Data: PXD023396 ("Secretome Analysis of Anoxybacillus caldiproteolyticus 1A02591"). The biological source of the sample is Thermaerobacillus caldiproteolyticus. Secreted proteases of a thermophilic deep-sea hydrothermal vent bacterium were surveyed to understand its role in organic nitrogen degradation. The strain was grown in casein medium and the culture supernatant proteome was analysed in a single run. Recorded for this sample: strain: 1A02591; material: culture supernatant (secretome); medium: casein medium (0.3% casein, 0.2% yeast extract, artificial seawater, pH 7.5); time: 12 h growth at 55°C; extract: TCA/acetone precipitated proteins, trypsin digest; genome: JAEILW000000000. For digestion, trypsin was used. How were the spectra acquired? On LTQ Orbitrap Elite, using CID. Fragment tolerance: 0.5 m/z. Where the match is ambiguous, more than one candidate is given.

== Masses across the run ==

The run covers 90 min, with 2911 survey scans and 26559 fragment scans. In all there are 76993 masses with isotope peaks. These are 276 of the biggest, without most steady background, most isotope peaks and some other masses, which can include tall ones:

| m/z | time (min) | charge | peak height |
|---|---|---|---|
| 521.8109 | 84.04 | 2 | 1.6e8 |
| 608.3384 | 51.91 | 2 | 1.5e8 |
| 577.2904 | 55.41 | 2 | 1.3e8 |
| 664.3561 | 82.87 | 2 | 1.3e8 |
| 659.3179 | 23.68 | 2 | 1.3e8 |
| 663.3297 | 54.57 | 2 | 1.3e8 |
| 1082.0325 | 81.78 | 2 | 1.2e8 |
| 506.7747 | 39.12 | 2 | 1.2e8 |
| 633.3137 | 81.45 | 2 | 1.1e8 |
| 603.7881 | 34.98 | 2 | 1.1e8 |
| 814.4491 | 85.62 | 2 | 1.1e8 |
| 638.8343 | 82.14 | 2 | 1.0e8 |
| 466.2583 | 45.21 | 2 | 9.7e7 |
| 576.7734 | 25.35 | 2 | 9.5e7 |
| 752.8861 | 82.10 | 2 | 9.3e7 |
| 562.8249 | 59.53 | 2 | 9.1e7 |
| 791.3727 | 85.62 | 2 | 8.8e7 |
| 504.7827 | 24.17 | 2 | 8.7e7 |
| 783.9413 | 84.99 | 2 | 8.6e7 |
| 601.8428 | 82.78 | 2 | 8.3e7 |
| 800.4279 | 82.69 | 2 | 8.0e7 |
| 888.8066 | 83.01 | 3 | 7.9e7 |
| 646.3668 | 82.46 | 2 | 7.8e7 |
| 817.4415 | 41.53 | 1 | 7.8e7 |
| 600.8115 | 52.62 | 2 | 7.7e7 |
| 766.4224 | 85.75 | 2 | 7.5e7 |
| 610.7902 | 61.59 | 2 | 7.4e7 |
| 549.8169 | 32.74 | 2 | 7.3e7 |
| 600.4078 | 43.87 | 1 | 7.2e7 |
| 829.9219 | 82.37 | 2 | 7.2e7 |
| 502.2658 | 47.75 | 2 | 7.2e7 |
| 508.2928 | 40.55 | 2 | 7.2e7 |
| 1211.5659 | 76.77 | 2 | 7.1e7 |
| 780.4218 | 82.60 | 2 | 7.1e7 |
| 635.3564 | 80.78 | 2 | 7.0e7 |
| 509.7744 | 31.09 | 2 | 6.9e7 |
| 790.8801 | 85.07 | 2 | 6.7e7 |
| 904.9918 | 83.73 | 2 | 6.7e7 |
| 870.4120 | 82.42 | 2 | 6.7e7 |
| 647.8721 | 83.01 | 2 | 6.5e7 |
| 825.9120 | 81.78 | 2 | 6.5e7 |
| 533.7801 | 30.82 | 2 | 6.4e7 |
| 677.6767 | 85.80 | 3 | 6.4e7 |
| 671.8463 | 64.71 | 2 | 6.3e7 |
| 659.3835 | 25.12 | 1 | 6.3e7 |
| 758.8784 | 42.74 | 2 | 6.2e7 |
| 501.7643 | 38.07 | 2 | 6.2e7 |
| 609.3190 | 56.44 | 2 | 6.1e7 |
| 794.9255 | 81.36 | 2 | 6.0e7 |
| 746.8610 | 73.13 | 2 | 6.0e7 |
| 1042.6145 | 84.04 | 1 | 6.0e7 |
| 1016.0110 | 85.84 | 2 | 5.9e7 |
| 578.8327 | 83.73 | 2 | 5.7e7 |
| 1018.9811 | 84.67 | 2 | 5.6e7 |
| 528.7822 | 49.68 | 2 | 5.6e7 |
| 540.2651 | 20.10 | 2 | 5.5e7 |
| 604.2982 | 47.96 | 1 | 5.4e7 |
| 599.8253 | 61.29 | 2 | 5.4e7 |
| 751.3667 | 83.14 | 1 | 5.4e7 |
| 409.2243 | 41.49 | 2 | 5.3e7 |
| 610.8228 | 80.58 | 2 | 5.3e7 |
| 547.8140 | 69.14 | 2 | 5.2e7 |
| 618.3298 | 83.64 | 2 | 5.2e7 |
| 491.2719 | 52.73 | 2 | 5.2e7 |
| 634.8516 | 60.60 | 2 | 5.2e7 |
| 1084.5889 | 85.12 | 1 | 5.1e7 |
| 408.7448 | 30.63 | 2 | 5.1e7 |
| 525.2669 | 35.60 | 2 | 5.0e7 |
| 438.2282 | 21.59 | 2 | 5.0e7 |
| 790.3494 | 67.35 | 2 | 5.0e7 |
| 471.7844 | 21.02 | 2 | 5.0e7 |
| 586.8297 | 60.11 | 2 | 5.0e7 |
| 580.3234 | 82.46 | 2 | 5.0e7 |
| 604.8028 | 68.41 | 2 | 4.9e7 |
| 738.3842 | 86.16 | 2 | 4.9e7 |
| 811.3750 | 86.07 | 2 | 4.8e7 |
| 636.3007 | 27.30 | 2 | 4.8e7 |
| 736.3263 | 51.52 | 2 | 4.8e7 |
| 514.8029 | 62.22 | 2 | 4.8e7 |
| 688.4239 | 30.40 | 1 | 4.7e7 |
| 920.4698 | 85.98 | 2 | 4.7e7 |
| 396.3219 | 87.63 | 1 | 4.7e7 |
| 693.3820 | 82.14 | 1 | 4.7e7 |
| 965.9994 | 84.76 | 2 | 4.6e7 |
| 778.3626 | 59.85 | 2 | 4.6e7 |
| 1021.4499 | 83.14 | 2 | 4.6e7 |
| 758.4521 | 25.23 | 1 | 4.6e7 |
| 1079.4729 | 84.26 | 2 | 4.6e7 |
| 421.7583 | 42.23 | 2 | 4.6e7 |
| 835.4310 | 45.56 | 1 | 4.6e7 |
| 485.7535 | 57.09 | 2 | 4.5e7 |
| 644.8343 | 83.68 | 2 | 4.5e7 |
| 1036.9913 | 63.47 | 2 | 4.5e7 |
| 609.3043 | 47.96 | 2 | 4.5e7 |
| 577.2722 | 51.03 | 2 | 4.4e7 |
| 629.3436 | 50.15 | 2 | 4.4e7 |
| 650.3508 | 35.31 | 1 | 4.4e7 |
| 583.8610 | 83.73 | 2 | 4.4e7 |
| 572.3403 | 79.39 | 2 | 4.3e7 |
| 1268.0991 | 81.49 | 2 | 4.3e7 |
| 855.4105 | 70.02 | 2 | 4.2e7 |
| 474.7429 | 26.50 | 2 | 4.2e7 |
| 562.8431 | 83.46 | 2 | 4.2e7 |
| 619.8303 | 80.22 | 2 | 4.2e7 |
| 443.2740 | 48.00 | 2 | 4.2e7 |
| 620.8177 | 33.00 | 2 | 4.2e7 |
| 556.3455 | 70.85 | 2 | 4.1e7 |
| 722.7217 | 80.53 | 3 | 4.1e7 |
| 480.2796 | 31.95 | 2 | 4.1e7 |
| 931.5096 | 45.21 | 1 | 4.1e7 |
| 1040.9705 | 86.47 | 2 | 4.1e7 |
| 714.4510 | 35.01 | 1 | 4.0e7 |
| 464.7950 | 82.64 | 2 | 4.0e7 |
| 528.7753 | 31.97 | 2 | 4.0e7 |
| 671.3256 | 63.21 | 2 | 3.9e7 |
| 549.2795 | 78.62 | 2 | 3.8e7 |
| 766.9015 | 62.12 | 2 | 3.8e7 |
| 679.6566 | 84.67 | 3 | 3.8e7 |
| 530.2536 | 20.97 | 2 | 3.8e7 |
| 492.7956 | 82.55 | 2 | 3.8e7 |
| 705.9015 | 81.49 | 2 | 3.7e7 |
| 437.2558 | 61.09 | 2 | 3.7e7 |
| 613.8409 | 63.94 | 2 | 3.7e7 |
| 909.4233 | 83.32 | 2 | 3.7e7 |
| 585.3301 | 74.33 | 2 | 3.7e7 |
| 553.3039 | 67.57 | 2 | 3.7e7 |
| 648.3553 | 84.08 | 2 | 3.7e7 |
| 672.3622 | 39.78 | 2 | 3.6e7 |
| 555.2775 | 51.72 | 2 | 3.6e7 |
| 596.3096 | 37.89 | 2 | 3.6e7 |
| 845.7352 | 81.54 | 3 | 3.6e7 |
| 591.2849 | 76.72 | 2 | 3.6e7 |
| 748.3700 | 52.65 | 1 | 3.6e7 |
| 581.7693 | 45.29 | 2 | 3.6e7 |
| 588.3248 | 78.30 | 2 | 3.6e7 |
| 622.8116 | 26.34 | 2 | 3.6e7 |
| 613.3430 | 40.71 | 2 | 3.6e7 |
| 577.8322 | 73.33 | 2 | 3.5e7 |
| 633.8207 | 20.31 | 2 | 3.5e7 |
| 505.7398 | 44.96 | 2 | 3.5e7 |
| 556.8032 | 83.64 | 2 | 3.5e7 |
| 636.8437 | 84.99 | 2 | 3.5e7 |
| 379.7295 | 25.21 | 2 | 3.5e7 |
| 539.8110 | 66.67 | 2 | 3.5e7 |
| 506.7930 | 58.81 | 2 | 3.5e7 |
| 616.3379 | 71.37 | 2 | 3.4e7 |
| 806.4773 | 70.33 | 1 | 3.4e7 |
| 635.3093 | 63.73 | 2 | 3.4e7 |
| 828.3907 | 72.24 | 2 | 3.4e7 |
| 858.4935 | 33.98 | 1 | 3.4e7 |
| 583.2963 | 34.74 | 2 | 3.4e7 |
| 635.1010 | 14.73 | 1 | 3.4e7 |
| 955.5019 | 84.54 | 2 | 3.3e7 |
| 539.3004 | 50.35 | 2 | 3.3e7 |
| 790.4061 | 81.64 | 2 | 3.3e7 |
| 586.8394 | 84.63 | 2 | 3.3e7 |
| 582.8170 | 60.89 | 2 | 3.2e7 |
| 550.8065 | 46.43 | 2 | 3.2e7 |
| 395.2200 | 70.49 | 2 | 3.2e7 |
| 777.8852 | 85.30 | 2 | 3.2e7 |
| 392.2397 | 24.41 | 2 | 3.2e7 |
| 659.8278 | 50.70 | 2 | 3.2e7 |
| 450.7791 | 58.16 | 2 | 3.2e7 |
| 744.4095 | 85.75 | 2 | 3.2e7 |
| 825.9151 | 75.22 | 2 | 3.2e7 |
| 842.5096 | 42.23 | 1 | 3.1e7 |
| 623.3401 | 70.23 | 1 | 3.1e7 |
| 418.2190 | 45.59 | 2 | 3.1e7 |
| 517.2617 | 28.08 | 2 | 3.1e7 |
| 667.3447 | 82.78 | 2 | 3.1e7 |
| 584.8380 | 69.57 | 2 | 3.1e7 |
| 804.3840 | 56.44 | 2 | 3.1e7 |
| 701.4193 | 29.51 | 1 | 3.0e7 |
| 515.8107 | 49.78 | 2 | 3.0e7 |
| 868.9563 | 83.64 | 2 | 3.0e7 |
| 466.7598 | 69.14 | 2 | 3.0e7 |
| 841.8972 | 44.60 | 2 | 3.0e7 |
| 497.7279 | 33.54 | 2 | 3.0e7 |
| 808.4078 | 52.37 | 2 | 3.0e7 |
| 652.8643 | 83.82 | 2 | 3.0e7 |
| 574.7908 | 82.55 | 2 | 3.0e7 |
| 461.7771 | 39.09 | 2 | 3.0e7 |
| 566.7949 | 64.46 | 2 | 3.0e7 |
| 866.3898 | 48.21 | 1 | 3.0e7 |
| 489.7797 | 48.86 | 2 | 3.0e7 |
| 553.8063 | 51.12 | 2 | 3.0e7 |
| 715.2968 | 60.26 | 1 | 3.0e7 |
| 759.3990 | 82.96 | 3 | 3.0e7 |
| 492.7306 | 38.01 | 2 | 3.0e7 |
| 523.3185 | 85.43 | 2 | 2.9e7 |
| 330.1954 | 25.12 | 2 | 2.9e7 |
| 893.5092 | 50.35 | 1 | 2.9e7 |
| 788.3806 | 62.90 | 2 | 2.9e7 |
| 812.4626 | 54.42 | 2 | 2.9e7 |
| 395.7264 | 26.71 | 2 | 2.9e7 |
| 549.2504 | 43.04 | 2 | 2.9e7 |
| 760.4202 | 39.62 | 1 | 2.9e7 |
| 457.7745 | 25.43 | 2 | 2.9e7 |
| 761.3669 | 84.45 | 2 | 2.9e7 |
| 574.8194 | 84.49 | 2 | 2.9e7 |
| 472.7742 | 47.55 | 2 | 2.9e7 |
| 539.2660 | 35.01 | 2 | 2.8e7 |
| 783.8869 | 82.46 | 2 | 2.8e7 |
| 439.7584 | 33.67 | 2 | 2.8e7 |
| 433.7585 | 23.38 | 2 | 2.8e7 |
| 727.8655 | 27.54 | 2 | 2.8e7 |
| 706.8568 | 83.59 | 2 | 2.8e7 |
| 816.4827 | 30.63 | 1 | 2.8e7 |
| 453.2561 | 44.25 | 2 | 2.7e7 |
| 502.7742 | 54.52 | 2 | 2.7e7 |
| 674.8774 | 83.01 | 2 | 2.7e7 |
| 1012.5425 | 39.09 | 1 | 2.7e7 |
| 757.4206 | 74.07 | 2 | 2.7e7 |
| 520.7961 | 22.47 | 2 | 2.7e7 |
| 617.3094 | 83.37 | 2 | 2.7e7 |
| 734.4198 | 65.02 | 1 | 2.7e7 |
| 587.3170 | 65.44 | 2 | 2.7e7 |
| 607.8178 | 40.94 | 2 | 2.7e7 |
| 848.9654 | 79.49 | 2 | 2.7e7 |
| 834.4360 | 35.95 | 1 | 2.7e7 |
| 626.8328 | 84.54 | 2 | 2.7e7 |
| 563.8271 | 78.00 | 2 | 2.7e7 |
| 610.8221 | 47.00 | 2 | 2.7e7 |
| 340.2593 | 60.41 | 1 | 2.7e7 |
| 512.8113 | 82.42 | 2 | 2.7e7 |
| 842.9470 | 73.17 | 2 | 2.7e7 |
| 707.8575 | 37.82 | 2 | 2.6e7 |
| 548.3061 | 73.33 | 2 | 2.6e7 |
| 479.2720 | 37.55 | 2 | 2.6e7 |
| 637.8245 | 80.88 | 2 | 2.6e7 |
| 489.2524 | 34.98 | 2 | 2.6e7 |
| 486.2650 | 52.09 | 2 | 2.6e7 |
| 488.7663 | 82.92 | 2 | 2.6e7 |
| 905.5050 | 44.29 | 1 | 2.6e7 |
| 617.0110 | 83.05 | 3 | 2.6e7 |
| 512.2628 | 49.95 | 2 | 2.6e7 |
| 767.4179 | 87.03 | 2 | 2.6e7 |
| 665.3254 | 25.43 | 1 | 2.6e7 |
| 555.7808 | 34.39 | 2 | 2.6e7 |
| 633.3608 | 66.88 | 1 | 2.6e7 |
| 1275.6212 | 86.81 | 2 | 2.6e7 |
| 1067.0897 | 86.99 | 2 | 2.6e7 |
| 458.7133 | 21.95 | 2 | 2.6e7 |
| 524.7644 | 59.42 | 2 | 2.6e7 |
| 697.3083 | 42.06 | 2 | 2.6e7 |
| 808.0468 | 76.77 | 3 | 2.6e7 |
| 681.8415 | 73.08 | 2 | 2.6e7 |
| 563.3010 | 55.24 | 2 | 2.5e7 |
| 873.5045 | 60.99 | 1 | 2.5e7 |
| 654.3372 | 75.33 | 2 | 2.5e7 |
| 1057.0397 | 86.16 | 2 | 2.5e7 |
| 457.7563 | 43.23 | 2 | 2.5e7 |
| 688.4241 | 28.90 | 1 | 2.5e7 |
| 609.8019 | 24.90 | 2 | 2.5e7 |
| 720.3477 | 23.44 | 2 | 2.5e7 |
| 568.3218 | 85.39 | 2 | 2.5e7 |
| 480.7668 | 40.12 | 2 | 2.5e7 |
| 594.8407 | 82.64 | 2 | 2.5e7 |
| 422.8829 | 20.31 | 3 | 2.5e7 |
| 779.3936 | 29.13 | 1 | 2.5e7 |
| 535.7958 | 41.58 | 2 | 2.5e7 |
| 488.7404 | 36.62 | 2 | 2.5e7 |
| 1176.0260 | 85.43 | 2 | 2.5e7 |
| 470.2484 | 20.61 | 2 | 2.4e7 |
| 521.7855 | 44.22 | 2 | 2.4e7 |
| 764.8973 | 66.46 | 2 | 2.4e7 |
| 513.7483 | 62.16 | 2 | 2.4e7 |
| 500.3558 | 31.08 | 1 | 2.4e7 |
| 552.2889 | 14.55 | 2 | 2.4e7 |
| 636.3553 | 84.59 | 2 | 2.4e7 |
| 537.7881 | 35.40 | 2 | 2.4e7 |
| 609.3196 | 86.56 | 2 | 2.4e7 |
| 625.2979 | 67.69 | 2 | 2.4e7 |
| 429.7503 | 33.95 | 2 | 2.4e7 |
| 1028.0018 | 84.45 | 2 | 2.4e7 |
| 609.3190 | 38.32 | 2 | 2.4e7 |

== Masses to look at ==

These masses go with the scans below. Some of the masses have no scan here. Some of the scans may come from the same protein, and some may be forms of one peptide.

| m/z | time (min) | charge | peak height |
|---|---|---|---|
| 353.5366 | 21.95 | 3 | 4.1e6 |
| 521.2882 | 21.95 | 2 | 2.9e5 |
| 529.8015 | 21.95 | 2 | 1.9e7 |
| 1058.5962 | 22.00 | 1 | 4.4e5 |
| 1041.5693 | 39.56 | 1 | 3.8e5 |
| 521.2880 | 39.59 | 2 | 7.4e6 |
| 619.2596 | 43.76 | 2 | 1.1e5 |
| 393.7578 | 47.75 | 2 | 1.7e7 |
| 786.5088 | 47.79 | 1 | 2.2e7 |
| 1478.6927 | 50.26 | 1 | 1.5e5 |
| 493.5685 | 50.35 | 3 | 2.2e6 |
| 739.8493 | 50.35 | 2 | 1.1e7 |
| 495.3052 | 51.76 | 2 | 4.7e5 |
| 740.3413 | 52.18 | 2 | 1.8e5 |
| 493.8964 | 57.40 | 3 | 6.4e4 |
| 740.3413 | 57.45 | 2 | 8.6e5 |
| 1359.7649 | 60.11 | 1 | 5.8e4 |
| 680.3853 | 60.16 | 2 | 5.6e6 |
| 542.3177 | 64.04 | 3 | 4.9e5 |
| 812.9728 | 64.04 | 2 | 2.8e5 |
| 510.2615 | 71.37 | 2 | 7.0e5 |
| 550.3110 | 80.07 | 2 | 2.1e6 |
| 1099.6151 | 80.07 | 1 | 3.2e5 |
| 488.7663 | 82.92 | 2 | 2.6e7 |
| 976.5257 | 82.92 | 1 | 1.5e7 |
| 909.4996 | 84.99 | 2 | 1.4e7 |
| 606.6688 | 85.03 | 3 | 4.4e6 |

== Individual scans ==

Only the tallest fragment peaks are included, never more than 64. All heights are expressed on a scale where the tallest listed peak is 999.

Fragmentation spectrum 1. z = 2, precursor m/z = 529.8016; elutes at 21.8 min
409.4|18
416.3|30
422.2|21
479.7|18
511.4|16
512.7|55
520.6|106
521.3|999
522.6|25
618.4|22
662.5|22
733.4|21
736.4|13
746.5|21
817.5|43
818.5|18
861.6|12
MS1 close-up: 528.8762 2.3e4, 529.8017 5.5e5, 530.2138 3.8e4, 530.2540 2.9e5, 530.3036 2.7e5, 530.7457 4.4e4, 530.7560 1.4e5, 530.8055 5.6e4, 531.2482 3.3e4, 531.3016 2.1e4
Annotation:
416.3,y(3)
618.4,y(5)
746.5,y(6)
817.5,y(7)
520.6,prec-H2O^2
818.5,y(7) isotope
Proposed peptides:
#1 QLAQSDKIR | 0.99
From: Peptide/nickel transport system substrate-binding protein (HNR31_003217, A0A7W0C114, Thermaerobacillus caldiproteolyticus)

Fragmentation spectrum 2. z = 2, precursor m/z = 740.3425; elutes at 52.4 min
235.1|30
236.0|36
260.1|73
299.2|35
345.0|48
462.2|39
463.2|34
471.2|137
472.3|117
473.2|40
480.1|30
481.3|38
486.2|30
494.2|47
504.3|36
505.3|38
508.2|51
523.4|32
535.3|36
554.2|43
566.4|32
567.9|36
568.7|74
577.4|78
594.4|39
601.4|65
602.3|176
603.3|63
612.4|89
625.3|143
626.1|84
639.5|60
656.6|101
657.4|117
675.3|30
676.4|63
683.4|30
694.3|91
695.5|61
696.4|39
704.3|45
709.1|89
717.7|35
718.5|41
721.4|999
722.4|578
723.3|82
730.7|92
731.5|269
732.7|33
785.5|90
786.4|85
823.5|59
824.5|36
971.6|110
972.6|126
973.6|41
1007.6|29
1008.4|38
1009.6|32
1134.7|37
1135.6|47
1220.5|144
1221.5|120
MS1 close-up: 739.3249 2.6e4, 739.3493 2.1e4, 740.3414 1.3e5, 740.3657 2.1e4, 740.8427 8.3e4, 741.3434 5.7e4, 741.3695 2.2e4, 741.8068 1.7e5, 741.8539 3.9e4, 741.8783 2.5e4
Annotation:
260.1,y(2)
472.3,y(4)
657.4,y(6)
786.4,y(7)
972.6,y(8)
1135.6,y(9)
683.4,y(11)^2
345.0,b(3)
508.2,b(4)
694.3,b(5)
1008.4,b(8)
1220.5,b(10)
480.1,a(4)
731.5,prec-H2O^2
473.2,y(4) isotope
973.6,y(8) isotope
1221.5,b(10) isotope
Proposed peptides:
#1 NDDYWEGKPN(deam)LK | 0.98
From: Peptide/nickel transport system substrate-binding protein (HNR31_003217, A0A7W0C114, Thermaerobacillus caldiproteolyticus)

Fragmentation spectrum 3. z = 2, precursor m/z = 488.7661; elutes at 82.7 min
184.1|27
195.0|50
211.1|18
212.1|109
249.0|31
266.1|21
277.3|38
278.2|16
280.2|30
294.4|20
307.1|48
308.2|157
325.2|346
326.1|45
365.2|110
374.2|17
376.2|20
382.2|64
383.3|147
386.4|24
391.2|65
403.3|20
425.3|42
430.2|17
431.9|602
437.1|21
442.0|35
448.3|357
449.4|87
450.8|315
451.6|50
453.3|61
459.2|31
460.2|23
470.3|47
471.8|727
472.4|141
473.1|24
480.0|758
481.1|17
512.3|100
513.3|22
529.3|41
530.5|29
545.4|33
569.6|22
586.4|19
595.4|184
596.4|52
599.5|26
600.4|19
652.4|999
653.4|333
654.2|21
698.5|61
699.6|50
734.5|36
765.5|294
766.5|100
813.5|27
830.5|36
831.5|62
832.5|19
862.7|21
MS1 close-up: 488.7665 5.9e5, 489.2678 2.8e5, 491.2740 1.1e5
Annotation:
391.2,y(3)
448.3,y(4)
595.4,y(5)
652.4,y(6)
765.5,y(7)
383.3,y(7)^2
431.9,y(8)^2
212.1,b(2)
325.2,b(3)
382.2,b(4)
529.3,b(5)
586.4,b(6)
830.5,b(8)
195.0,b(2)-NH3
307.1,b(3)-H2O
308.2,b(3)-NH3
365.2,b(4)-NH3
512.3,b(5)-NH3
184.1,a(2)
480.0,prec-H2O^2
449.4,y(4) isotope
513.3,b(5)-NH3 isotope
596.4,y(5) isotope
653.4,y(6) isotope
766.5,y(7) isotope
Proposed peptides:
#1 NPIGFGPFK | 0.99
From: Peptide/nickel transport system substrate-binding protein (HNR31_003217, A0A7W0C114, Thermaerobacillus caldiproteolyticus)

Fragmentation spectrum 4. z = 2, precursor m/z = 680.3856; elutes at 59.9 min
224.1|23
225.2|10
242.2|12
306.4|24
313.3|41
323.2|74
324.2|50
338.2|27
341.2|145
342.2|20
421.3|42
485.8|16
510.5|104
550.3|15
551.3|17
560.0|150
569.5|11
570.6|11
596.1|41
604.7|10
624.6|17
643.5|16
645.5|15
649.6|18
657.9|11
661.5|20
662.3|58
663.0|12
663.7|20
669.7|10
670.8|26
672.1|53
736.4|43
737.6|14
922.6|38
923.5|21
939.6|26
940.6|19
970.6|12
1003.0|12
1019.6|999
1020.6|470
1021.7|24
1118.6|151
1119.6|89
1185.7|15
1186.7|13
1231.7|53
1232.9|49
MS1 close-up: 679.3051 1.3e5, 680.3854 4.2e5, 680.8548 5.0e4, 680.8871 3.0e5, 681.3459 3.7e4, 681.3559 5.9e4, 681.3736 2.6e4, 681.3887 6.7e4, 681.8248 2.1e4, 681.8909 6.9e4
Annotation:
550.3,y(4)
736.4,y(6)
1019.6,y(9)
510.5,y(9)^2
1118.6,y(10)
560.0,y(10)^2
1231.7,y(11)
341.2,b(3)
939.6,b(9)
1185.7,b(11)
224.1,b(2)-H2O
323.2,b(3)-H2O
313.3,a(3)
940.6,b(9) isotope
1020.6,y(9) isotope
1119.6,y(10) isotope
1186.7,b(11) isotope
1232.9,y(11) isotope
Proposed peptides:
#1 KIVPGESVEFVR | 0.99
From: Peptide/nickel transport system substrate-binding protein (HNR31_003217, A0A7W0C114, Thermaerobacillus caldiproteolyticus)

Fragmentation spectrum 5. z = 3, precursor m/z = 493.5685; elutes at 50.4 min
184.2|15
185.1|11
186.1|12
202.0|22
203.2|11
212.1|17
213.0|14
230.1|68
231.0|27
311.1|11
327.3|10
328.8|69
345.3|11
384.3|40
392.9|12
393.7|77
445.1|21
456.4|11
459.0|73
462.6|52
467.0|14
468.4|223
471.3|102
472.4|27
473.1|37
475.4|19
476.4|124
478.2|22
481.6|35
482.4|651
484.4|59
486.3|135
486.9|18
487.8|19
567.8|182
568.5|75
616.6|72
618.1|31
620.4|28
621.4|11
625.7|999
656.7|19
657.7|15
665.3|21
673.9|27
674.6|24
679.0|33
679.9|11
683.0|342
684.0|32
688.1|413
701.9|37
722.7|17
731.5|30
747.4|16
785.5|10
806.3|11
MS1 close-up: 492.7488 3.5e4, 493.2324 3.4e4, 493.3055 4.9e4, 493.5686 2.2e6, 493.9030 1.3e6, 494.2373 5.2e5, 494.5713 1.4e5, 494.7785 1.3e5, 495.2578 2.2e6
Annotation:
471.3,y(4)
328.8,y(6)^2
486.3,y(8)^2
567.8,y(9)^2
625.7,y(10)^2
683.0,y(11)^2
230.1,b(2)
472.4,y(4) isotope
Proposed peptides:
#1 NDDYWEGKPNLK | 0.99
From: Peptide/nickel transport system substrate-binding protein (HNR31_003217, A0A7W0C114, Thermaerobacillus caldiproteolyticus)

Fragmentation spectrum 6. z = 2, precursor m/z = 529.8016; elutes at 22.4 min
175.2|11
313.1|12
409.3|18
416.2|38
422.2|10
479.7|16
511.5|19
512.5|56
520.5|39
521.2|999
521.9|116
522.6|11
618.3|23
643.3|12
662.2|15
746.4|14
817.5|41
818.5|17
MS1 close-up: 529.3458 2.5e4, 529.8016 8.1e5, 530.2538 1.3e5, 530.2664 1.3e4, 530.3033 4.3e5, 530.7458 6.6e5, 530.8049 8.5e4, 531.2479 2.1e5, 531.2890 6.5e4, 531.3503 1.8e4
Same precursor as scan 1. Recurring here: that scan's y(3), y(5) and y(7).
Annotation:
416.2,y(3)
618.3,y(5)
817.5,y(7)
313.1,b(3)
643.3,b(6)
521.2,prec-H2O^2
818.5,y(7) isotope
Proposed peptides:
#1 QLAQSDKIR | 0.99
From: Peptide/nickel transport system substrate-binding protein (HNR31_003217, A0A7W0C114, Thermaerobacillus caldiproteolyticus)

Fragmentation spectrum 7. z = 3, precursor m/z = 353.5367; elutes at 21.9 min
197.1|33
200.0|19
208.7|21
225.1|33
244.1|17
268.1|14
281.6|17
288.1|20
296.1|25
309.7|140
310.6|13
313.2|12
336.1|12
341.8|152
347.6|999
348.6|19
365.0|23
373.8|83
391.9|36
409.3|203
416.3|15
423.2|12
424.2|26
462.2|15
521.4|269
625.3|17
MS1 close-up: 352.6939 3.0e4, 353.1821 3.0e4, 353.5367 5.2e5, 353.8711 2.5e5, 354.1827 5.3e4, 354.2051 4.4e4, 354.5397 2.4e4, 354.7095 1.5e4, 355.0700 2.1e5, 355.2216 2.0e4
Annotation:
208.7,y(3)^2
309.7,y(5)^2
373.8,y(6)^2
409.3,y(7)^2
225.1,b(2)-NH3
296.1,b(3)-NH3
424.2,b(4)-NH3
347.6,prec-H2O^3
Proposed peptides:
#1 QLAQSDKIR | 0.99
From: Peptide/nickel transport system substrate-binding protein (HNR31_003217, A0A7W0C114, Thermaerobacillus caldiproteolyticus)

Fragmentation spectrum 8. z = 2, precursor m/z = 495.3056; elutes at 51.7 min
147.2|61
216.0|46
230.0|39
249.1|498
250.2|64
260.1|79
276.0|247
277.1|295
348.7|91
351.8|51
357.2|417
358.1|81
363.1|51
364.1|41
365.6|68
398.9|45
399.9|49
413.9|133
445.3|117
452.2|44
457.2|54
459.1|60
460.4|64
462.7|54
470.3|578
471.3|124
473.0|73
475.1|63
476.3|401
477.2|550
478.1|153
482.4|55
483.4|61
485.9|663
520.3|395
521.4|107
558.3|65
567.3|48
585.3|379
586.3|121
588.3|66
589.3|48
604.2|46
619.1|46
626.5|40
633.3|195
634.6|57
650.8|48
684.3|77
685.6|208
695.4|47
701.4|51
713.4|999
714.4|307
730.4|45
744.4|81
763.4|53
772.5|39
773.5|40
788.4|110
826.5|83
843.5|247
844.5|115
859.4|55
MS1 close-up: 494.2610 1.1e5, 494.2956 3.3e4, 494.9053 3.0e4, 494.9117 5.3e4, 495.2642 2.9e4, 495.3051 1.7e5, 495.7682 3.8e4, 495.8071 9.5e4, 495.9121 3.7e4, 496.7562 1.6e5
Annotation:
147.2,y(1)
357.2,y(3)
470.3,y(4)
585.3,y(5)
713.4,y(6)
826.5,y(7)
413.9,y(7)^2
277.1,b(2)
520.3,b(4)
633.3,b(5)
730.4,b(6)
843.5,b(7)
452.2,y(4)-H2O
567.3,y(5)-H2O
695.4,y(6)-H2O
249.1,a(2)
485.9,prec-H2O^2
358.1,y(3) isotope
471.3,y(4) isotope
521.4,b(4) isotope
586.3,y(5) isotope
714.4,y(6) isotope
844.5,b(7) isotope
Proposed peptides:
#1 YLKDIPIK | 0.99
From: Peptide/nickel transport system substrate-binding protein (HNR31_003217, A0A7W0C114, Thermaerobacillus caldiproteolyticus)

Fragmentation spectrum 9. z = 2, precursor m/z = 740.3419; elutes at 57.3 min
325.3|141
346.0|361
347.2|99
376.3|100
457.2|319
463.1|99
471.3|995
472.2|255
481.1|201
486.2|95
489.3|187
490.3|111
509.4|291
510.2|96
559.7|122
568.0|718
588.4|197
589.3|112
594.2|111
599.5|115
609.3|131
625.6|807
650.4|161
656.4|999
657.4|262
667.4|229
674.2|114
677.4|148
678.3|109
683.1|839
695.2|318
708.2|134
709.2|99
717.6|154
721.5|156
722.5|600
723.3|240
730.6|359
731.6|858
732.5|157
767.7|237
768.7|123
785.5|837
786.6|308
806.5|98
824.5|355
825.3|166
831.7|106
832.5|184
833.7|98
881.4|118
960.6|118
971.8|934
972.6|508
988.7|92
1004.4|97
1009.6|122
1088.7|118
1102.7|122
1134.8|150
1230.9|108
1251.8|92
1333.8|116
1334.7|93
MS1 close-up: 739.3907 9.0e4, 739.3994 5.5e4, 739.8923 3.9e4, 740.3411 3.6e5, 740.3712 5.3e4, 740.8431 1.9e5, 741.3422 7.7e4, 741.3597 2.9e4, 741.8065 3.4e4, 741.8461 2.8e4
Against scan 5, this peptide measures about 0.99 Da heavier. The peaks in common include scan 5's y(4), y(9)^2, y(10)^2 and y(11)^2.
Annotation:
471.3,y(4)
599.5,y(5)
656.4,y(6)
785.5,y(7)
971.8,y(8)
1134.8,y(9)
568.0,y(9)^2
625.6,y(10)^2
683.1,y(11)^2
346.0,b(3)
509.4,b(4)
695.2,b(5)
824.5,b(6)
881.4,b(7)
1009.6,b(8)
1333.8,b(11)
481.1,a(4)
667.4,a(5) or b(11)^2
731.6,prec-H2O^2
472.2,y(4) isotope
510.2,b(4) isotope
657.4,y(6) isotope
786.6,y(7) isotope
825.3,b(6) isotope
972.6,y(8) isotope
1334.7,b(11) isotope
Proposed peptides:
#1 N(deam)DDYWEGKPNLK | 0.98
From: Peptide/nickel transport system substrate-binding protein (HNR31_003217, A0A7W0C114, Thermaerobacillus caldiproteolyticus)

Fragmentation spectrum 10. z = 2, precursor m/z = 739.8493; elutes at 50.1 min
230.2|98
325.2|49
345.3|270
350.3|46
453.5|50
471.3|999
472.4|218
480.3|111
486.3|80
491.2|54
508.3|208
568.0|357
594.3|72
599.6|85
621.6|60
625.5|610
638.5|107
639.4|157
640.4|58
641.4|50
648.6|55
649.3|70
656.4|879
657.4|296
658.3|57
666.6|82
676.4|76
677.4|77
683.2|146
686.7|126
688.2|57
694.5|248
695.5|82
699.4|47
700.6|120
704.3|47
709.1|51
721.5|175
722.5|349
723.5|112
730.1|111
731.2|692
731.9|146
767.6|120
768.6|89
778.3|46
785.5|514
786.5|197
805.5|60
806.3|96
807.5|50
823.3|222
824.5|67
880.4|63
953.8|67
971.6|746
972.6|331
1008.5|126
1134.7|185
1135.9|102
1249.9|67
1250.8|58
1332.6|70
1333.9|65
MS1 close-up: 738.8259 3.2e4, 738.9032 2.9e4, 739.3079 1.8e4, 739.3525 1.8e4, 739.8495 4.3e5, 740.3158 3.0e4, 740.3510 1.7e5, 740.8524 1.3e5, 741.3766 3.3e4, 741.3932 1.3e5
The same neutral mass as scan 5, in a different charge state and at about the same time. Recurring here: that scan's b(2), y(4), y(8)^2, y(9)^2, y(10)^2 and y(11)^2.
Annotation:
471.3,y(4)
599.6,y(5)
656.4,y(6)
785.5,y(7)
971.6,y(8)
486.3,y(8)^2
1134.7,y(9)
568.0,y(9)^2
1249.9,y(10)
625.5,y(10)^2
683.2,y(11)^2
230.2,b(2)
345.3,b(3)
508.3,b(4)
694.5,b(5)
823.3,b(6)
880.4,b(7)
1008.5,b(8)
1332.6,b(11)
639.4,y(6)-NH3
767.6,y(7)-H2O
491.2,b(4)-NH3
676.4,b(5)-H2O
677.4,b(5)-NH3
805.5,b(6)-H2O
806.3,b(6)-NH3
480.3,a(4)
731.2,prec-H2O^2
472.4,y(4) isotope
640.4,y(6)-NH3 isotope
657.4,y(6) isotope
695.5,b(5) isotope
786.5,y(7) isotope
807.5,b(6)-NH3 isotope
824.5,b(6) isotope
972.6,y(8) isotope
1135.9,y(9) isotope
1250.8,y(10) isotope
Proposed peptides:
#1 NDDYWEGKPNLK | 0.99
From: Peptide/nickel transport system substrate-binding protein (HNR31_003217, A0A7W0C114, Thermaerobacillus caldiproteolyticus)

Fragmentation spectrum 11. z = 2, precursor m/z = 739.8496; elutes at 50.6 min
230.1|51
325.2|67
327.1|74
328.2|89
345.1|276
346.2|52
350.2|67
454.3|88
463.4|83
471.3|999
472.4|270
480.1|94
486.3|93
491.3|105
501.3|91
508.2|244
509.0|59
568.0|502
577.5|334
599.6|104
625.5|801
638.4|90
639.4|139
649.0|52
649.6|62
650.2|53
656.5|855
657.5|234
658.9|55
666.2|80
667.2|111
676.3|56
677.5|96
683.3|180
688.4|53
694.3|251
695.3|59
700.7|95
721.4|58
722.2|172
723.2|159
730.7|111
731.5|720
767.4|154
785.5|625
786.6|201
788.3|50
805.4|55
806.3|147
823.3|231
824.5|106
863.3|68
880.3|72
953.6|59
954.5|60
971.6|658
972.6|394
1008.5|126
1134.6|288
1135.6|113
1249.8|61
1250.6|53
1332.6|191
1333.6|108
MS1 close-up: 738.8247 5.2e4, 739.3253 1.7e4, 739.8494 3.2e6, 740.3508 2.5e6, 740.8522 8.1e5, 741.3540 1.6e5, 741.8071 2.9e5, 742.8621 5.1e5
Same precursor as scan 10. Recurring here: that scan's y(5), y(6), y(7), y(8), y(8)^2, y(9), y(9)^2 and y(10)^2.
Annotation:
471.3,y(4)
599.6,y(5)
656.5,y(6)
785.5,y(7)
971.6,y(8)
486.3,y(8)^2
1134.6,y(9)
568.0,y(9)^2
625.5,y(10)^2
230.1,b(2)
345.1,b(3)
508.2,b(4)
694.3,b(5)
823.3,b(6)
880.3,b(7)
1008.5,b(8)
1332.6,b(11)
454.3,y(4)-NH3
638.4,y(6)-H2O
639.4,y(6)-NH3
767.4,y(7)-H2O
953.6,y(8)-H2O
954.5,y(8)-NH3
327.1,b(3)-H2O
491.3,b(4)-NH3
676.3,b(5)-H2O
805.4,b(6)-H2O
806.3,b(6)-NH3
863.3,b(7)-NH3
480.1,a(4)
666.2,a(5)
730.7,prec-H2O^2
472.4,y(4) isotope
509.0,b(4) isotope
657.5,y(6) isotope
695.3,b(5) isotope
786.6,y(7) isotope
824.5,b(6) isotope
972.6,y(8) isotope
1135.6,y(9) isotope
1333.6,b(11) isotope
Proposed peptides:
#1 NDDYWEGKPNLK | 0.99
From: Peptide/nickel transport system substrate-binding protein (HNR31_003217, A0A7W0C114, Thermaerobacillus caldiproteolyticus)

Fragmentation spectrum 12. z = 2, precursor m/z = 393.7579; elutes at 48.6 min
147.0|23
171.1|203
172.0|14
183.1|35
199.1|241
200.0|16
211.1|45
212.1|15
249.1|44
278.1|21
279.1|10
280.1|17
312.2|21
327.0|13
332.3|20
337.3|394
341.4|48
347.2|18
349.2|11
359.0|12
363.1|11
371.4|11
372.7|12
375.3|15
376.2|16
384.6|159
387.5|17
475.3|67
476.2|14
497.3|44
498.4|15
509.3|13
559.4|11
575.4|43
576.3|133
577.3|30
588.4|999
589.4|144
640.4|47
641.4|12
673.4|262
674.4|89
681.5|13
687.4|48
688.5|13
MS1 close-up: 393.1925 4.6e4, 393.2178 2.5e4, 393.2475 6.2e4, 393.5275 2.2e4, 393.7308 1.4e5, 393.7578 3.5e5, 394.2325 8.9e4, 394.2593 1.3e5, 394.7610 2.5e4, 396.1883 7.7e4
Annotation:
147.0,y(1)
475.3,y(4)
588.4,y(5)
687.4,y(6)
199.1,b(2)
312.2,b(3)
640.4,b(6)
171.1,a(2)
384.6,prec-H2O^2
476.2,y(4) isotope
589.4,y(5) isotope
641.4,b(6) isotope
688.5,y(6) isotope
Proposed peptides:
#1 VVLQSLK | 0.98
From: Peptide/nickel transport system substrate-binding protein (HNR31_003217, A0A7W0C114, Thermaerobacillus caldiproteolyticus)

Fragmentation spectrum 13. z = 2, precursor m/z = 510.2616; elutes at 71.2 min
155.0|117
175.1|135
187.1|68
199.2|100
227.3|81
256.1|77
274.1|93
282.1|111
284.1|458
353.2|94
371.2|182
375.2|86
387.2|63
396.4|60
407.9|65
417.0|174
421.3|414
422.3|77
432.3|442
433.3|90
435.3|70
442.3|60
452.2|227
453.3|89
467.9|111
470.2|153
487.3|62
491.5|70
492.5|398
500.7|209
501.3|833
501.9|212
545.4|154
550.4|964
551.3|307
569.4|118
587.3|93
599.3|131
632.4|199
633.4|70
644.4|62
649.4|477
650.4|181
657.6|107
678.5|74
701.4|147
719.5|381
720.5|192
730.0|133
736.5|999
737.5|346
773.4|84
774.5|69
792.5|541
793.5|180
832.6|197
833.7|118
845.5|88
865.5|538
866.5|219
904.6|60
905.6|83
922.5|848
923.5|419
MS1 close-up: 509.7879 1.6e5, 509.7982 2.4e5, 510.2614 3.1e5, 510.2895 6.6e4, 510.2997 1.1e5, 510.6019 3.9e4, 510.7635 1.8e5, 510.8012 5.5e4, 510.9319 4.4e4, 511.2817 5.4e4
Against scan 4, the neutral mass is about 340.25 Da lighter. Recurring here: scan 4's y(4) and y(6). Shifted by that mass: that scan's b(9) to 599.3 (b(6) here), b(11) to 845.5 (b(8) here).
Annotation:
175.1,y(1)
274.1,y(2)
421.3,y(3)
550.4,y(4)
649.4,y(5)
736.5,y(6)
865.5,y(7)
922.5,y(8)
155.0,b(2)
284.1,b(3)
371.2,b(4)
470.2,b(5)
599.3,b(6)
845.5,b(8)
632.4,y(5)-NH3
904.6,y(8)-H2O
353.2,b(4)-H2O
452.2,b(5)-H2O
256.1,a(3)
442.3,a(5)
501.3,prec-H2O^2
422.3,y(3) isotope
453.3,b(5)-H2O isotope
551.3,y(4) isotope
633.4,y(5)-NH3 isotope
650.4,y(5) isotope
737.5,y(6) isotope
866.5,y(7) isotope
923.5,y(8) isotope
Proposed peptides:
#1 PGESVEFVR | 0.99
From: Peptide/nickel transport system substrate-binding protein (HNR31_003217, A0A7W0C114, Thermaerobacillus caldiproteolyticus)

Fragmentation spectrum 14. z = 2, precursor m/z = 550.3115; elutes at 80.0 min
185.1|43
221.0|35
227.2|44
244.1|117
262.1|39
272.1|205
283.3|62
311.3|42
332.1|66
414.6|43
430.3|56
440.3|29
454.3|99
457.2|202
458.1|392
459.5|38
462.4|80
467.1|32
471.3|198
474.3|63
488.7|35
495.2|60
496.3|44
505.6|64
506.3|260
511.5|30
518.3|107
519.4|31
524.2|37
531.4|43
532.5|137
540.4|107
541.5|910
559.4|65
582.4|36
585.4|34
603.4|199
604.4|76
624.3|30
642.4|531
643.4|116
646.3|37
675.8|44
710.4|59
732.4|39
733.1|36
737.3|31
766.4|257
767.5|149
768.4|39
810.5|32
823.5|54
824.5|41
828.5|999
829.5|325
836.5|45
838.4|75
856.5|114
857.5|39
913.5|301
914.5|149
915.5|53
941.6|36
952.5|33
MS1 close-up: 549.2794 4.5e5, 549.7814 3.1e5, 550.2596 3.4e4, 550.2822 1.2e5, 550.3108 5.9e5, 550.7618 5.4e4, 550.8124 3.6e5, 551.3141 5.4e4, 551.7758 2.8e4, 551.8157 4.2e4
Annotation:
454.3,y(4)
642.4,y(6)
828.5,y(7)
941.6,y(8)
471.3,y(8)^2
272.1,b(3)
458.1,b(4)
559.4,b(5)
646.3,b(6)
856.5,b(8)
227.2,y(2)-NH3
524.2,y(5)-NH3
624.3,y(6)-H2O
810.5,y(7)-H2O
462.4,y(8)-H2O^2
440.3,b(4)-H2O
838.4,b(8)-H2O
430.3,a(4)
244.1,y(2) or a(3)
643.4,y(6) isotope
829.5,y(7) isotope
857.5,b(8) isotope
Proposed peptides:
#1 TGIWTSPLPK | 0.99
From: Peptide/nickel transport system substrate-binding protein (HNR31_003217, A0A7W0C114, Thermaerobacillus caldiproteolyticus)

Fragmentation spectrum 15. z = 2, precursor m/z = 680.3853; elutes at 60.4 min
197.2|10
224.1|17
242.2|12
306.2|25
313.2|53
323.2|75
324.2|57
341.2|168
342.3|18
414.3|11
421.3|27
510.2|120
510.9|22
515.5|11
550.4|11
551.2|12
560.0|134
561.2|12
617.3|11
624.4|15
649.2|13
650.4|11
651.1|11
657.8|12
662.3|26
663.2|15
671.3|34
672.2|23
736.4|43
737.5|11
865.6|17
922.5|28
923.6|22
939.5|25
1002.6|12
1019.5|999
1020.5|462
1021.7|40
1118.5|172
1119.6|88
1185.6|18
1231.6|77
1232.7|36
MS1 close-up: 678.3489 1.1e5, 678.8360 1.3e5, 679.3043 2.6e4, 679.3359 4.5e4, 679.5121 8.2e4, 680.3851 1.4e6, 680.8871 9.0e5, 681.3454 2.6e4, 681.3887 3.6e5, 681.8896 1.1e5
The same precursor as scan 4. The peaks in common include that scan's b(9), b(11), y(6), y(9), y(9)^2, y(10), y(10)^2 and y(11).
Annotation:
736.4,y(6)
1019.5,y(9)
510.2,y(9)^2
1118.5,y(10)
560.0,y(10)^2
1231.6,y(11)
341.2,b(3)
939.5,b(9)
1185.6,b(11)
323.2,b(3)-H2O
313.2,a(3)
671.3,prec-H2O^2
737.5,y(6) isotope
1020.5,y(9) isotope
1119.6,y(10) isotope
1232.7,y(11) isotope
Proposed peptides:
#1 KIVPGESVEFVR | 0.99
From: Peptide/nickel transport system substrate-binding protein (HNR31_003217, A0A7W0C114, Thermaerobacillus caldiproteolyticus)

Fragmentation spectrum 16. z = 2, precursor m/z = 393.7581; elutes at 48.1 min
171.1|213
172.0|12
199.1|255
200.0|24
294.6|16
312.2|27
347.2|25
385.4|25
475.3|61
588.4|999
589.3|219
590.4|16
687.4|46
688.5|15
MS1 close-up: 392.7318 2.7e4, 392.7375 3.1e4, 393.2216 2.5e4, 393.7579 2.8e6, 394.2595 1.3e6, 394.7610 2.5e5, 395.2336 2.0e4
The same precursor as scan 12. The peaks in common include that scan's b(2), b(3), y(4), y(5) and y(6).
Annotation:
347.2,y(3)
475.3,y(4)
588.4,y(5)
687.4,y(6)
199.1,b(2)
312.2,b(3)
171.1,a(2)
589.3,y(5) isotope
688.5,y(6) isotope
Proposed peptides:
#1 VVLQSLK | 0.99
From: Peptide/nickel transport system substrate-binding protein (HNR31_003217, A0A7W0C114, Thermaerobacillus caldiproteolyticus)

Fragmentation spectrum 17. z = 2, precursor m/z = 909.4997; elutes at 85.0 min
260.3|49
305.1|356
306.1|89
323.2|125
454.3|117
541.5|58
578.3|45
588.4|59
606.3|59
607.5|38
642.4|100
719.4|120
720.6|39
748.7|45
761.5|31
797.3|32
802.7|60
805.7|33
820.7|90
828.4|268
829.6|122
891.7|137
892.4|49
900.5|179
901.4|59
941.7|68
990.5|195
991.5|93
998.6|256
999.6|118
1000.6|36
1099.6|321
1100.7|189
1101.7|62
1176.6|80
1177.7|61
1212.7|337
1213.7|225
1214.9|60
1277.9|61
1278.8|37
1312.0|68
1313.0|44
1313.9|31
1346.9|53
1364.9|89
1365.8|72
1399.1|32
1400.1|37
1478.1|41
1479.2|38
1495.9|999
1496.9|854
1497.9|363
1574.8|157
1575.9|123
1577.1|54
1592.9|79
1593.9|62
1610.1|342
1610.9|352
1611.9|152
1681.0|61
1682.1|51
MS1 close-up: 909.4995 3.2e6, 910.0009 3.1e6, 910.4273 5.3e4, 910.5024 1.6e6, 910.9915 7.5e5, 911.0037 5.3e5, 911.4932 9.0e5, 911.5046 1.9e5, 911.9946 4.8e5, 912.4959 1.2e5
Compared with scan 14, this peptide measures about 718.38 Da heavier. Shared peaks include scan 14's y(4), y(6) and y(7). Shifted by that mass: scan 14's b(3) to 990.5 (b(10) here), b(4) to 1176.6 (b(11) here), b(8) to 1574.8 (b(15) here).
Annotation:
454.3,y(4)
642.4,y(6)
828.4,y(7)
998.6,y(9)
1099.6,y(10)
1212.7,y(11)
1495.9,y(14)
1610.1,y(15)
1681.0,y(16)
323.2,b(3)
606.3,b(6)
719.4,b(7)
990.5,b(10)
1176.6,b(11)
1574.8,b(15)
1592.9,y(15)-NH3
305.1,b(3)-H2O
588.4,b(6)-H2O
578.3,a(6)
900.5,prec-H2O^2
720.6,b(7) isotope
829.6,y(7) isotope
991.5,b(10) isotope
999.6,y(9) isotope
1100.7,y(10) isotope
1177.7,b(11) isotope
1213.7,y(11) isotope
1496.9,y(14) isotope
1575.9,b(15) isotope
1593.9,y(15)-NH3 isotope
1610.9,y(15) isotope
1682.1,y(16) isotope
Proposed peptides:
#1 HANPSVLTGIWTSPLPK | 0.99
From: Peptide/nickel transport system substrate-binding protein (HNR31_003217, A0A7W0C114, Thermaerobacillus caldiproteolyticus)

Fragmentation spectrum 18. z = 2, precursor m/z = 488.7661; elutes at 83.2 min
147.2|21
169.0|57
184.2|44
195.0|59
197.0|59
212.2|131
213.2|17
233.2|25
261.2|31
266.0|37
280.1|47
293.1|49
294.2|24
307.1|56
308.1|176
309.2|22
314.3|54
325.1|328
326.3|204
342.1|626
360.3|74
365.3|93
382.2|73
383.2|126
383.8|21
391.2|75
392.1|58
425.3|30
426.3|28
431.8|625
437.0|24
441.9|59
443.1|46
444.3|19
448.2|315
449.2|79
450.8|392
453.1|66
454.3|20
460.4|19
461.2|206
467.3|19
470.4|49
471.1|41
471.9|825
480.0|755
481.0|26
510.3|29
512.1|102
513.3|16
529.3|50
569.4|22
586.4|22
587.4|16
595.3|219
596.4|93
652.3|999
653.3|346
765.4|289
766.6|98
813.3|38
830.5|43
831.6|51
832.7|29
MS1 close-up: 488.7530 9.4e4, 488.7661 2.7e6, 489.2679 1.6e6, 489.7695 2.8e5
The same precursor as scan 3. The peaks in common include scan 3's b(8), y(3), y(4), y(5), y(6), y(7), y(7)^2 and y(8)^2.
Annotation:
147.2,y(1)
391.2,y(3)
448.2,y(4)
595.3,y(5)
652.3,y(6)
765.4,y(7)
383.2,y(7)^2
431.8,y(8)^2
212.2,b(2)
325.1,b(3)
382.2,b(4)
529.3,b(5)
586.4,b(6)
830.5,b(8)
195.0,b(2)-NH3
307.1,b(3)-H2O
308.1,b(3)-NH3
365.3,b(4)-NH3
813.3,b(8)-NH3
480.0,prec-H2O^2
449.2,y(4) isotope
596.4,y(5) isotope
653.3,y(6) isotope
766.6,y(7) isotope
Proposed peptides:
#1 NPIGFGPFK | 0.99
From: Peptide/nickel transport system substrate-binding protein (HNR31_003217, A0A7W0C114, Thermaerobacillus caldiproteolyticus)

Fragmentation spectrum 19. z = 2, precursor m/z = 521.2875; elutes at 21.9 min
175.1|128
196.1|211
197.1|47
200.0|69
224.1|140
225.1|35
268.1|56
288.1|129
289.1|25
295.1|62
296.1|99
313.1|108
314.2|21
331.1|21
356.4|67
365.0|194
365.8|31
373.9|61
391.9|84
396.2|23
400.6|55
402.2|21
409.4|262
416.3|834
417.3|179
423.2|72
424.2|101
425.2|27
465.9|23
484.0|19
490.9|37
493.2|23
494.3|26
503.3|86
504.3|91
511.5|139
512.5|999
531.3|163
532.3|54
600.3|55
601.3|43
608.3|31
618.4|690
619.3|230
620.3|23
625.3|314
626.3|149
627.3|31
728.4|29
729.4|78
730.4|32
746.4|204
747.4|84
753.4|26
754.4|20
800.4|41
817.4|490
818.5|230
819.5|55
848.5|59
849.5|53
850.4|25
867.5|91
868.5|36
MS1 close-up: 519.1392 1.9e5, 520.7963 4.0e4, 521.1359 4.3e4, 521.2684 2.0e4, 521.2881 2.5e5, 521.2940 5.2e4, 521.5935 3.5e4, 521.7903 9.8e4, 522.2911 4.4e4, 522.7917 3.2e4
Relative to scan 1, the neutral mass is about 17.03 Da lighter. Shared peaks include that scan's y(3), y(5), y(6) and y(7).
Annotation:
175.1,y(1)
288.1,y(2)
416.3,y(3)
531.3,y(4)
618.4,y(5)
746.4,y(6)
817.4,y(7)
409.4,y(7)^2
296.1,b(3)
424.2,b(4)
626.3,b(6)
754.4,b(7)
867.5,b(8)
600.3,y(5)-H2O
728.4,y(6)-H2O
729.4,y(6)-NH3
800.4,y(7)-NH3
493.2,b(5)-H2O
608.3,b(6)-H2O
268.1,a(3)
512.5,prec-H2O^2
417.3,y(3) isotope
425.2,b(4) isotope
532.3,y(4) isotope
619.3,y(5) isotope
627.3,b(6) isotope
730.4,y(6)-NH3 isotope
747.4,y(6) isotope
818.5,y(7) isotope
868.5,b(8) isotope
Proposed peptides:
#1 (pyro)-QLAQSDKIR | 0.99
From: Peptide/nickel transport system substrate-binding protein (HNR31_003217, A0A7W0C114, Thermaerobacillus caldiproteolyticus)

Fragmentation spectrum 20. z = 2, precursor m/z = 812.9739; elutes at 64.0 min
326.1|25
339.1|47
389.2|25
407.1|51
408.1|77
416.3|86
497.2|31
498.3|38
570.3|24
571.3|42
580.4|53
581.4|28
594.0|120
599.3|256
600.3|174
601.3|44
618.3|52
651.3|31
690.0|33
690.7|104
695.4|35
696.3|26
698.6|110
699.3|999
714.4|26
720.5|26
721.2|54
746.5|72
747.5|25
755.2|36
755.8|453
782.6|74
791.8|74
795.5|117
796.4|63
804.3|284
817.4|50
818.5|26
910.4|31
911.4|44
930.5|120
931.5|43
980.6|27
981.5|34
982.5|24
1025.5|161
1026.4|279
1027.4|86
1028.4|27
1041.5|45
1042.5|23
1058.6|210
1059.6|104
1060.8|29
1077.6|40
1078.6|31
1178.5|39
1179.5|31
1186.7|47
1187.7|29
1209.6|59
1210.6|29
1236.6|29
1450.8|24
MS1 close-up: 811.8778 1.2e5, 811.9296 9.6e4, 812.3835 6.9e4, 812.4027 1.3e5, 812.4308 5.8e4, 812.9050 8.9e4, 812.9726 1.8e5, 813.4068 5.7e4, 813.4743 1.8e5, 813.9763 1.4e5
Against scan 1, this peptide measures about 566.34 Da heavier. Recurring here: scan 1's y(3), y(5), y(6) and y(7).
Annotation:
416.3,y(3)
618.3,y(5)
746.5,y(6)
817.4,y(7)
930.5,y(8)
1058.6,y(9)
1186.7,y(10)
594.0,y(10)^2
699.3,y(12)^2
755.8,y(13)^2
326.1,b(3)
695.4,b(6)
1209.6,b(11)
1450.8,b(13)
1041.5,y(9)-NH3
1077.6,b(10)-NH3
747.5,y(6) isotope
818.5,y(7) isotope
931.5,y(8) isotope
1042.5,y(9)-NH3 isotope
1059.6,y(9) isotope
1078.6,b(10)-NH3 isotope
1187.7,y(10) isotope
1210.6,b(11) isotope
Proposed peptides:
#1 DIPIKQLAQSDKIR | 0.99
From: Peptide/nickel transport system substrate-binding protein (HNR31_003217, A0A7W0C114, Thermaerobacillus caldiproteolyticus)

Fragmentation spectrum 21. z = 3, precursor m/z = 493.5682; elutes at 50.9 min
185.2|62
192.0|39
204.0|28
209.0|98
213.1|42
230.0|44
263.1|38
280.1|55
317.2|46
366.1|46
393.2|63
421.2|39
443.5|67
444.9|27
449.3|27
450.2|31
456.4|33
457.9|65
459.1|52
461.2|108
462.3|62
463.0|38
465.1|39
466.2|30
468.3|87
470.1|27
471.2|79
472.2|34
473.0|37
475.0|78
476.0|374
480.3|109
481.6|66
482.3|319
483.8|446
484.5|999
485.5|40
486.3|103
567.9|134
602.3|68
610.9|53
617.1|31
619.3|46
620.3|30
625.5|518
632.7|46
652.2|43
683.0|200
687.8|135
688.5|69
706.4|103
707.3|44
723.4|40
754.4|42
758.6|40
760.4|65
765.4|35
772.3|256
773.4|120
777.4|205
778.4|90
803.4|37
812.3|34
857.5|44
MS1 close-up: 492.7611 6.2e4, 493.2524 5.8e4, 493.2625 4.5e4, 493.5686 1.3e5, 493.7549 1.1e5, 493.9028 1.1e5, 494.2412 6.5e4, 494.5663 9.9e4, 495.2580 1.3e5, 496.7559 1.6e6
Same precursor as scan 5. Recurring here: that scan's b(2), y(4), y(8)^2, y(9)^2, y(10)^2 and y(11)^2.
Annotation:
471.2,y(4)
486.3,y(8)^2
567.9,y(9)^2
625.5,y(10)^2
683.0,y(11)^2
230.0,b(2)
317.2,a(3)
472.2,y(4) isotope
Proposed peptides:
#1 NDDYWEGKPNLK | 0.90
From: Peptide/nickel transport system substrate-binding protein (HNR31_003217, A0A7W0C114, Thermaerobacillus caldiproteolyticus)

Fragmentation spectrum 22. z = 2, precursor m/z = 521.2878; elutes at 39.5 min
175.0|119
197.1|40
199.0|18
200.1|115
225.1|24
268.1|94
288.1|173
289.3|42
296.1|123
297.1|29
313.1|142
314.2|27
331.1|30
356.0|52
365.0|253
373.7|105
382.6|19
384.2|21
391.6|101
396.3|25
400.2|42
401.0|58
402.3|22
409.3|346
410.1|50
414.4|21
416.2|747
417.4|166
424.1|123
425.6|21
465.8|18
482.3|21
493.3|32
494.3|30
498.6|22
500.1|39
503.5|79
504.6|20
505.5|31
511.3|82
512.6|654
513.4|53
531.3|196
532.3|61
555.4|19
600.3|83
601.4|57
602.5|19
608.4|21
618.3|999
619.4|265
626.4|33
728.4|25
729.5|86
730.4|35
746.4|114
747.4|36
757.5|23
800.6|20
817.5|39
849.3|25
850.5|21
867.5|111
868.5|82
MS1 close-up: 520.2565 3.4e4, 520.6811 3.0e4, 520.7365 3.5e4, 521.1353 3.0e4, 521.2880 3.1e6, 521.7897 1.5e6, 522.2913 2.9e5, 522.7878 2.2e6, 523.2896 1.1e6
The same precursor as scan 19, but 18 min later. The peaks in common include that scan's y(1), y(2), y(3), y(4), y(5), y(6), y(7) and y(7)^2.
Annotation:
175.0,y(1)
288.1,y(2)
416.2,y(3)
531.3,y(4)
618.3,y(5)
746.4,y(6)
373.7,y(6)^2
817.5,y(7)
409.3,y(7)^2
225.1,b(2)
296.1,b(3)
424.1,b(4)
511.3,b(5)
867.5,b(8)
600.3,y(5)-H2O
728.4,y(6)-H2O
493.3,b(5)-H2O
849.3,b(8)-H2O
197.1,a(2)
268.1,a(3)
512.6,prec-H2O^2
417.4,y(3) isotope
532.3,y(4) isotope
619.4,y(5) isotope
747.4,y(6) isotope
Proposed peptides:
#1 (pyro)-QLAQSDKIR | 0.99
From: Peptide/nickel transport system substrate-binding protein (HNR31_003217, A0A7W0C114, Thermaerobacillus caldiproteolyticus)

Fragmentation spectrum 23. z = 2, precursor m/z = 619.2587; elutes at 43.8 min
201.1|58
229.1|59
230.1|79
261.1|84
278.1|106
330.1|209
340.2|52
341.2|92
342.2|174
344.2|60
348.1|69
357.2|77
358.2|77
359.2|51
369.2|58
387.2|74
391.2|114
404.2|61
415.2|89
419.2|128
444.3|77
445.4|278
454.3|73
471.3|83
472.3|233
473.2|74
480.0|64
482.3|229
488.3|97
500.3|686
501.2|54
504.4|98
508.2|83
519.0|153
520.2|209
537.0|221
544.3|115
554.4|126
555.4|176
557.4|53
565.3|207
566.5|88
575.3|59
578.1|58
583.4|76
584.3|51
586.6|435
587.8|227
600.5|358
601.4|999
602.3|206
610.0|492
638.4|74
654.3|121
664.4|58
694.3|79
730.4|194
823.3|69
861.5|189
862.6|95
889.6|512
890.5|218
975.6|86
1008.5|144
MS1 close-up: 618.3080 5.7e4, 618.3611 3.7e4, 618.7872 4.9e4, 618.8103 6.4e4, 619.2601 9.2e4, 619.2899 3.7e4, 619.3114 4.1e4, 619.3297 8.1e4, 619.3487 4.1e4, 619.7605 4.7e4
Compared with scan 10, this peptide measures about 241.18 Da lighter. The peaks in common include scan 10's b(4), b(5) and b(6). Moved by the same mass: that scan's y(6) to 415.2 (y(4) here), y(7) to 544.3 (y(5) here), y(8) to 730.4 (y(6) here).
Annotation:
415.2,y(4)
544.3,y(5)
730.4,y(6)
508.2,b(4)
694.3,b(5)
823.3,b(6)
340.2,y(3)-H2O
341.2,y(3)-NH3
1008.5,y(8) or b(8)
610.0,prec-H2O^2
Proposed peptides:
#1 NDDYWEGKPN | 0.75
From: Peptide/nickel transport system substrate-binding protein (HNR31_003217, A0A7W0C114, Thermaerobacillus caldiproteolyticus), if the peptide is right

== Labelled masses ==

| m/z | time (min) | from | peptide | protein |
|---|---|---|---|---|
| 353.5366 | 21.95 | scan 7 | QLAQSDKIR | Peptide/nickel transport system substrate-binding protein (A0A7W0C114) |
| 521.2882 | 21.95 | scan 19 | (pyro)-QLAQSDKIR | Peptide/nickel transport system substrate-binding protein (A0A7W0C114) |
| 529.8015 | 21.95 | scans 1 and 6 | QLAQSDKIR | Peptide/nickel transport system substrate-binding protein (A0A7W0C114) |
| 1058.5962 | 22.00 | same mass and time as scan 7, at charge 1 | QLAQSDKIR | Peptide/nickel transport system substrate-binding protein (A0A7W0C114) |
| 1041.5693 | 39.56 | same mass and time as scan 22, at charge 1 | (pyro)-QLAQSDKIR | Peptide/nickel transport system substrate-binding protein (A0A7W0C114) |
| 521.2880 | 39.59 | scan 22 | (pyro)-QLAQSDKIR | Peptide/nickel transport system substrate-binding protein (A0A7W0C114) |
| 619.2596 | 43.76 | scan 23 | NDDYWEGKPN (uncertain) | Peptide/nickel transport system substrate-binding protein (A0A7W0C114), if the peptide is right |
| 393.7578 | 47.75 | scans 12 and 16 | VVLQSLK | Peptide/nickel transport system substrate-binding protein (A0A7W0C114) |
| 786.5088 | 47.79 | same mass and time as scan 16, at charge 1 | VVLQSLK | Peptide/nickel transport system substrate-binding protein (A0A7W0C114) |
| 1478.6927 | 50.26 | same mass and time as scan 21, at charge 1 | NDDYWEGKPNLK | Peptide/nickel transport system substrate-binding protein (A0A7W0C114) |
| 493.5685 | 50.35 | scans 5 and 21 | NDDYWEGKPNLK | Peptide/nickel transport system substrate-binding protein (A0A7W0C114) |
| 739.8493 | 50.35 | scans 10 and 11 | NDDYWEGKPNLK | Peptide/nickel transport system substrate-binding protein (A0A7W0C114) |
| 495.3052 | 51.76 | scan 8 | YLKDIPIK | Peptide/nickel transport system substrate-binding protein (A0A7W0C114) |
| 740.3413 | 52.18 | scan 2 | NDDYWEGKPN(deam)LK | Peptide/nickel transport system substrate-binding protein (A0A7W0C114) |
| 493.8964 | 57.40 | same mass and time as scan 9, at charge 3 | N(deam)DDYWEGKPNLK | Peptide/nickel transport system substrate-binding protein (A0A7W0C114) |
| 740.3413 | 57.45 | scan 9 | N(deam)DDYWEGKPNLK | Peptide/nickel transport system substrate-binding protein (A0A7W0C114) |
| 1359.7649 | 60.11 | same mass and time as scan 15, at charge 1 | KIVPGESVEFVR | Peptide/nickel transport system substrate-binding protein (A0A7W0C114) |
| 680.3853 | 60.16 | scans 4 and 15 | KIVPGESVEFVR | Peptide/nickel transport system substrate-binding protein (A0A7W0C114) |
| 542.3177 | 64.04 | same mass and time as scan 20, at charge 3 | DIPIKQLAQSDKIR | Peptide/nickel transport system substrate-binding protein (A0A7W0C114) |
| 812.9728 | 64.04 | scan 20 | DIPIKQLAQSDKIR | Peptide/nickel transport system substrate-binding protein (A0A7W0C114) |
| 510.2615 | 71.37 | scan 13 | PGESVEFVR | Peptide/nickel transport system substrate-binding protein (A0A7W0C114) |
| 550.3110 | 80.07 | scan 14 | TGIWTSPLPK | Peptide/nickel transport system substrate-binding protein (A0A7W0C114) |
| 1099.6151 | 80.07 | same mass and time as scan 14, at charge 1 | TGIWTSPLPK | Peptide/nickel transport system substrate-binding protein (A0A7W0C114) |
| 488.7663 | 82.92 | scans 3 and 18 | NPIGFGPFK | Peptide/nickel transport system substrate-binding protein (A0A7W0C114) |
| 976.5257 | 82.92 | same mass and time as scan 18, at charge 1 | NPIGFGPFK | Peptide/nickel transport system substrate-binding protein (A0A7W0C114) |
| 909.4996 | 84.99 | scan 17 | HANPSVLTGIWTSPLPK | Peptide/nickel transport system substrate-binding protein (A0A7W0C114) |
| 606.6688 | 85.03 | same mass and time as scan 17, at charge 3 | HANPSVLTGIWTSPLPK | Peptide/nickel transport system substrate-binding protein (A0A7W0C114) |

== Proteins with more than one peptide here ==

- Scans 1, 2, 3, 4, 5, 6, 7, 8, 9, 10, 11, 12, 13, 14, 15, 16, 17, 18, 19, 20, 21 and 22: 10 peptides of Peptide/nickel transport system substrate-binding protein (HNR31_003217, A0A7W0C114, Thermaerobacillus caldiproteolyticus). These scans cover residues 203-219, 221-237, 239-247, 250-273 and 284-290 of its 597 residues. Scan 23 may belong here too.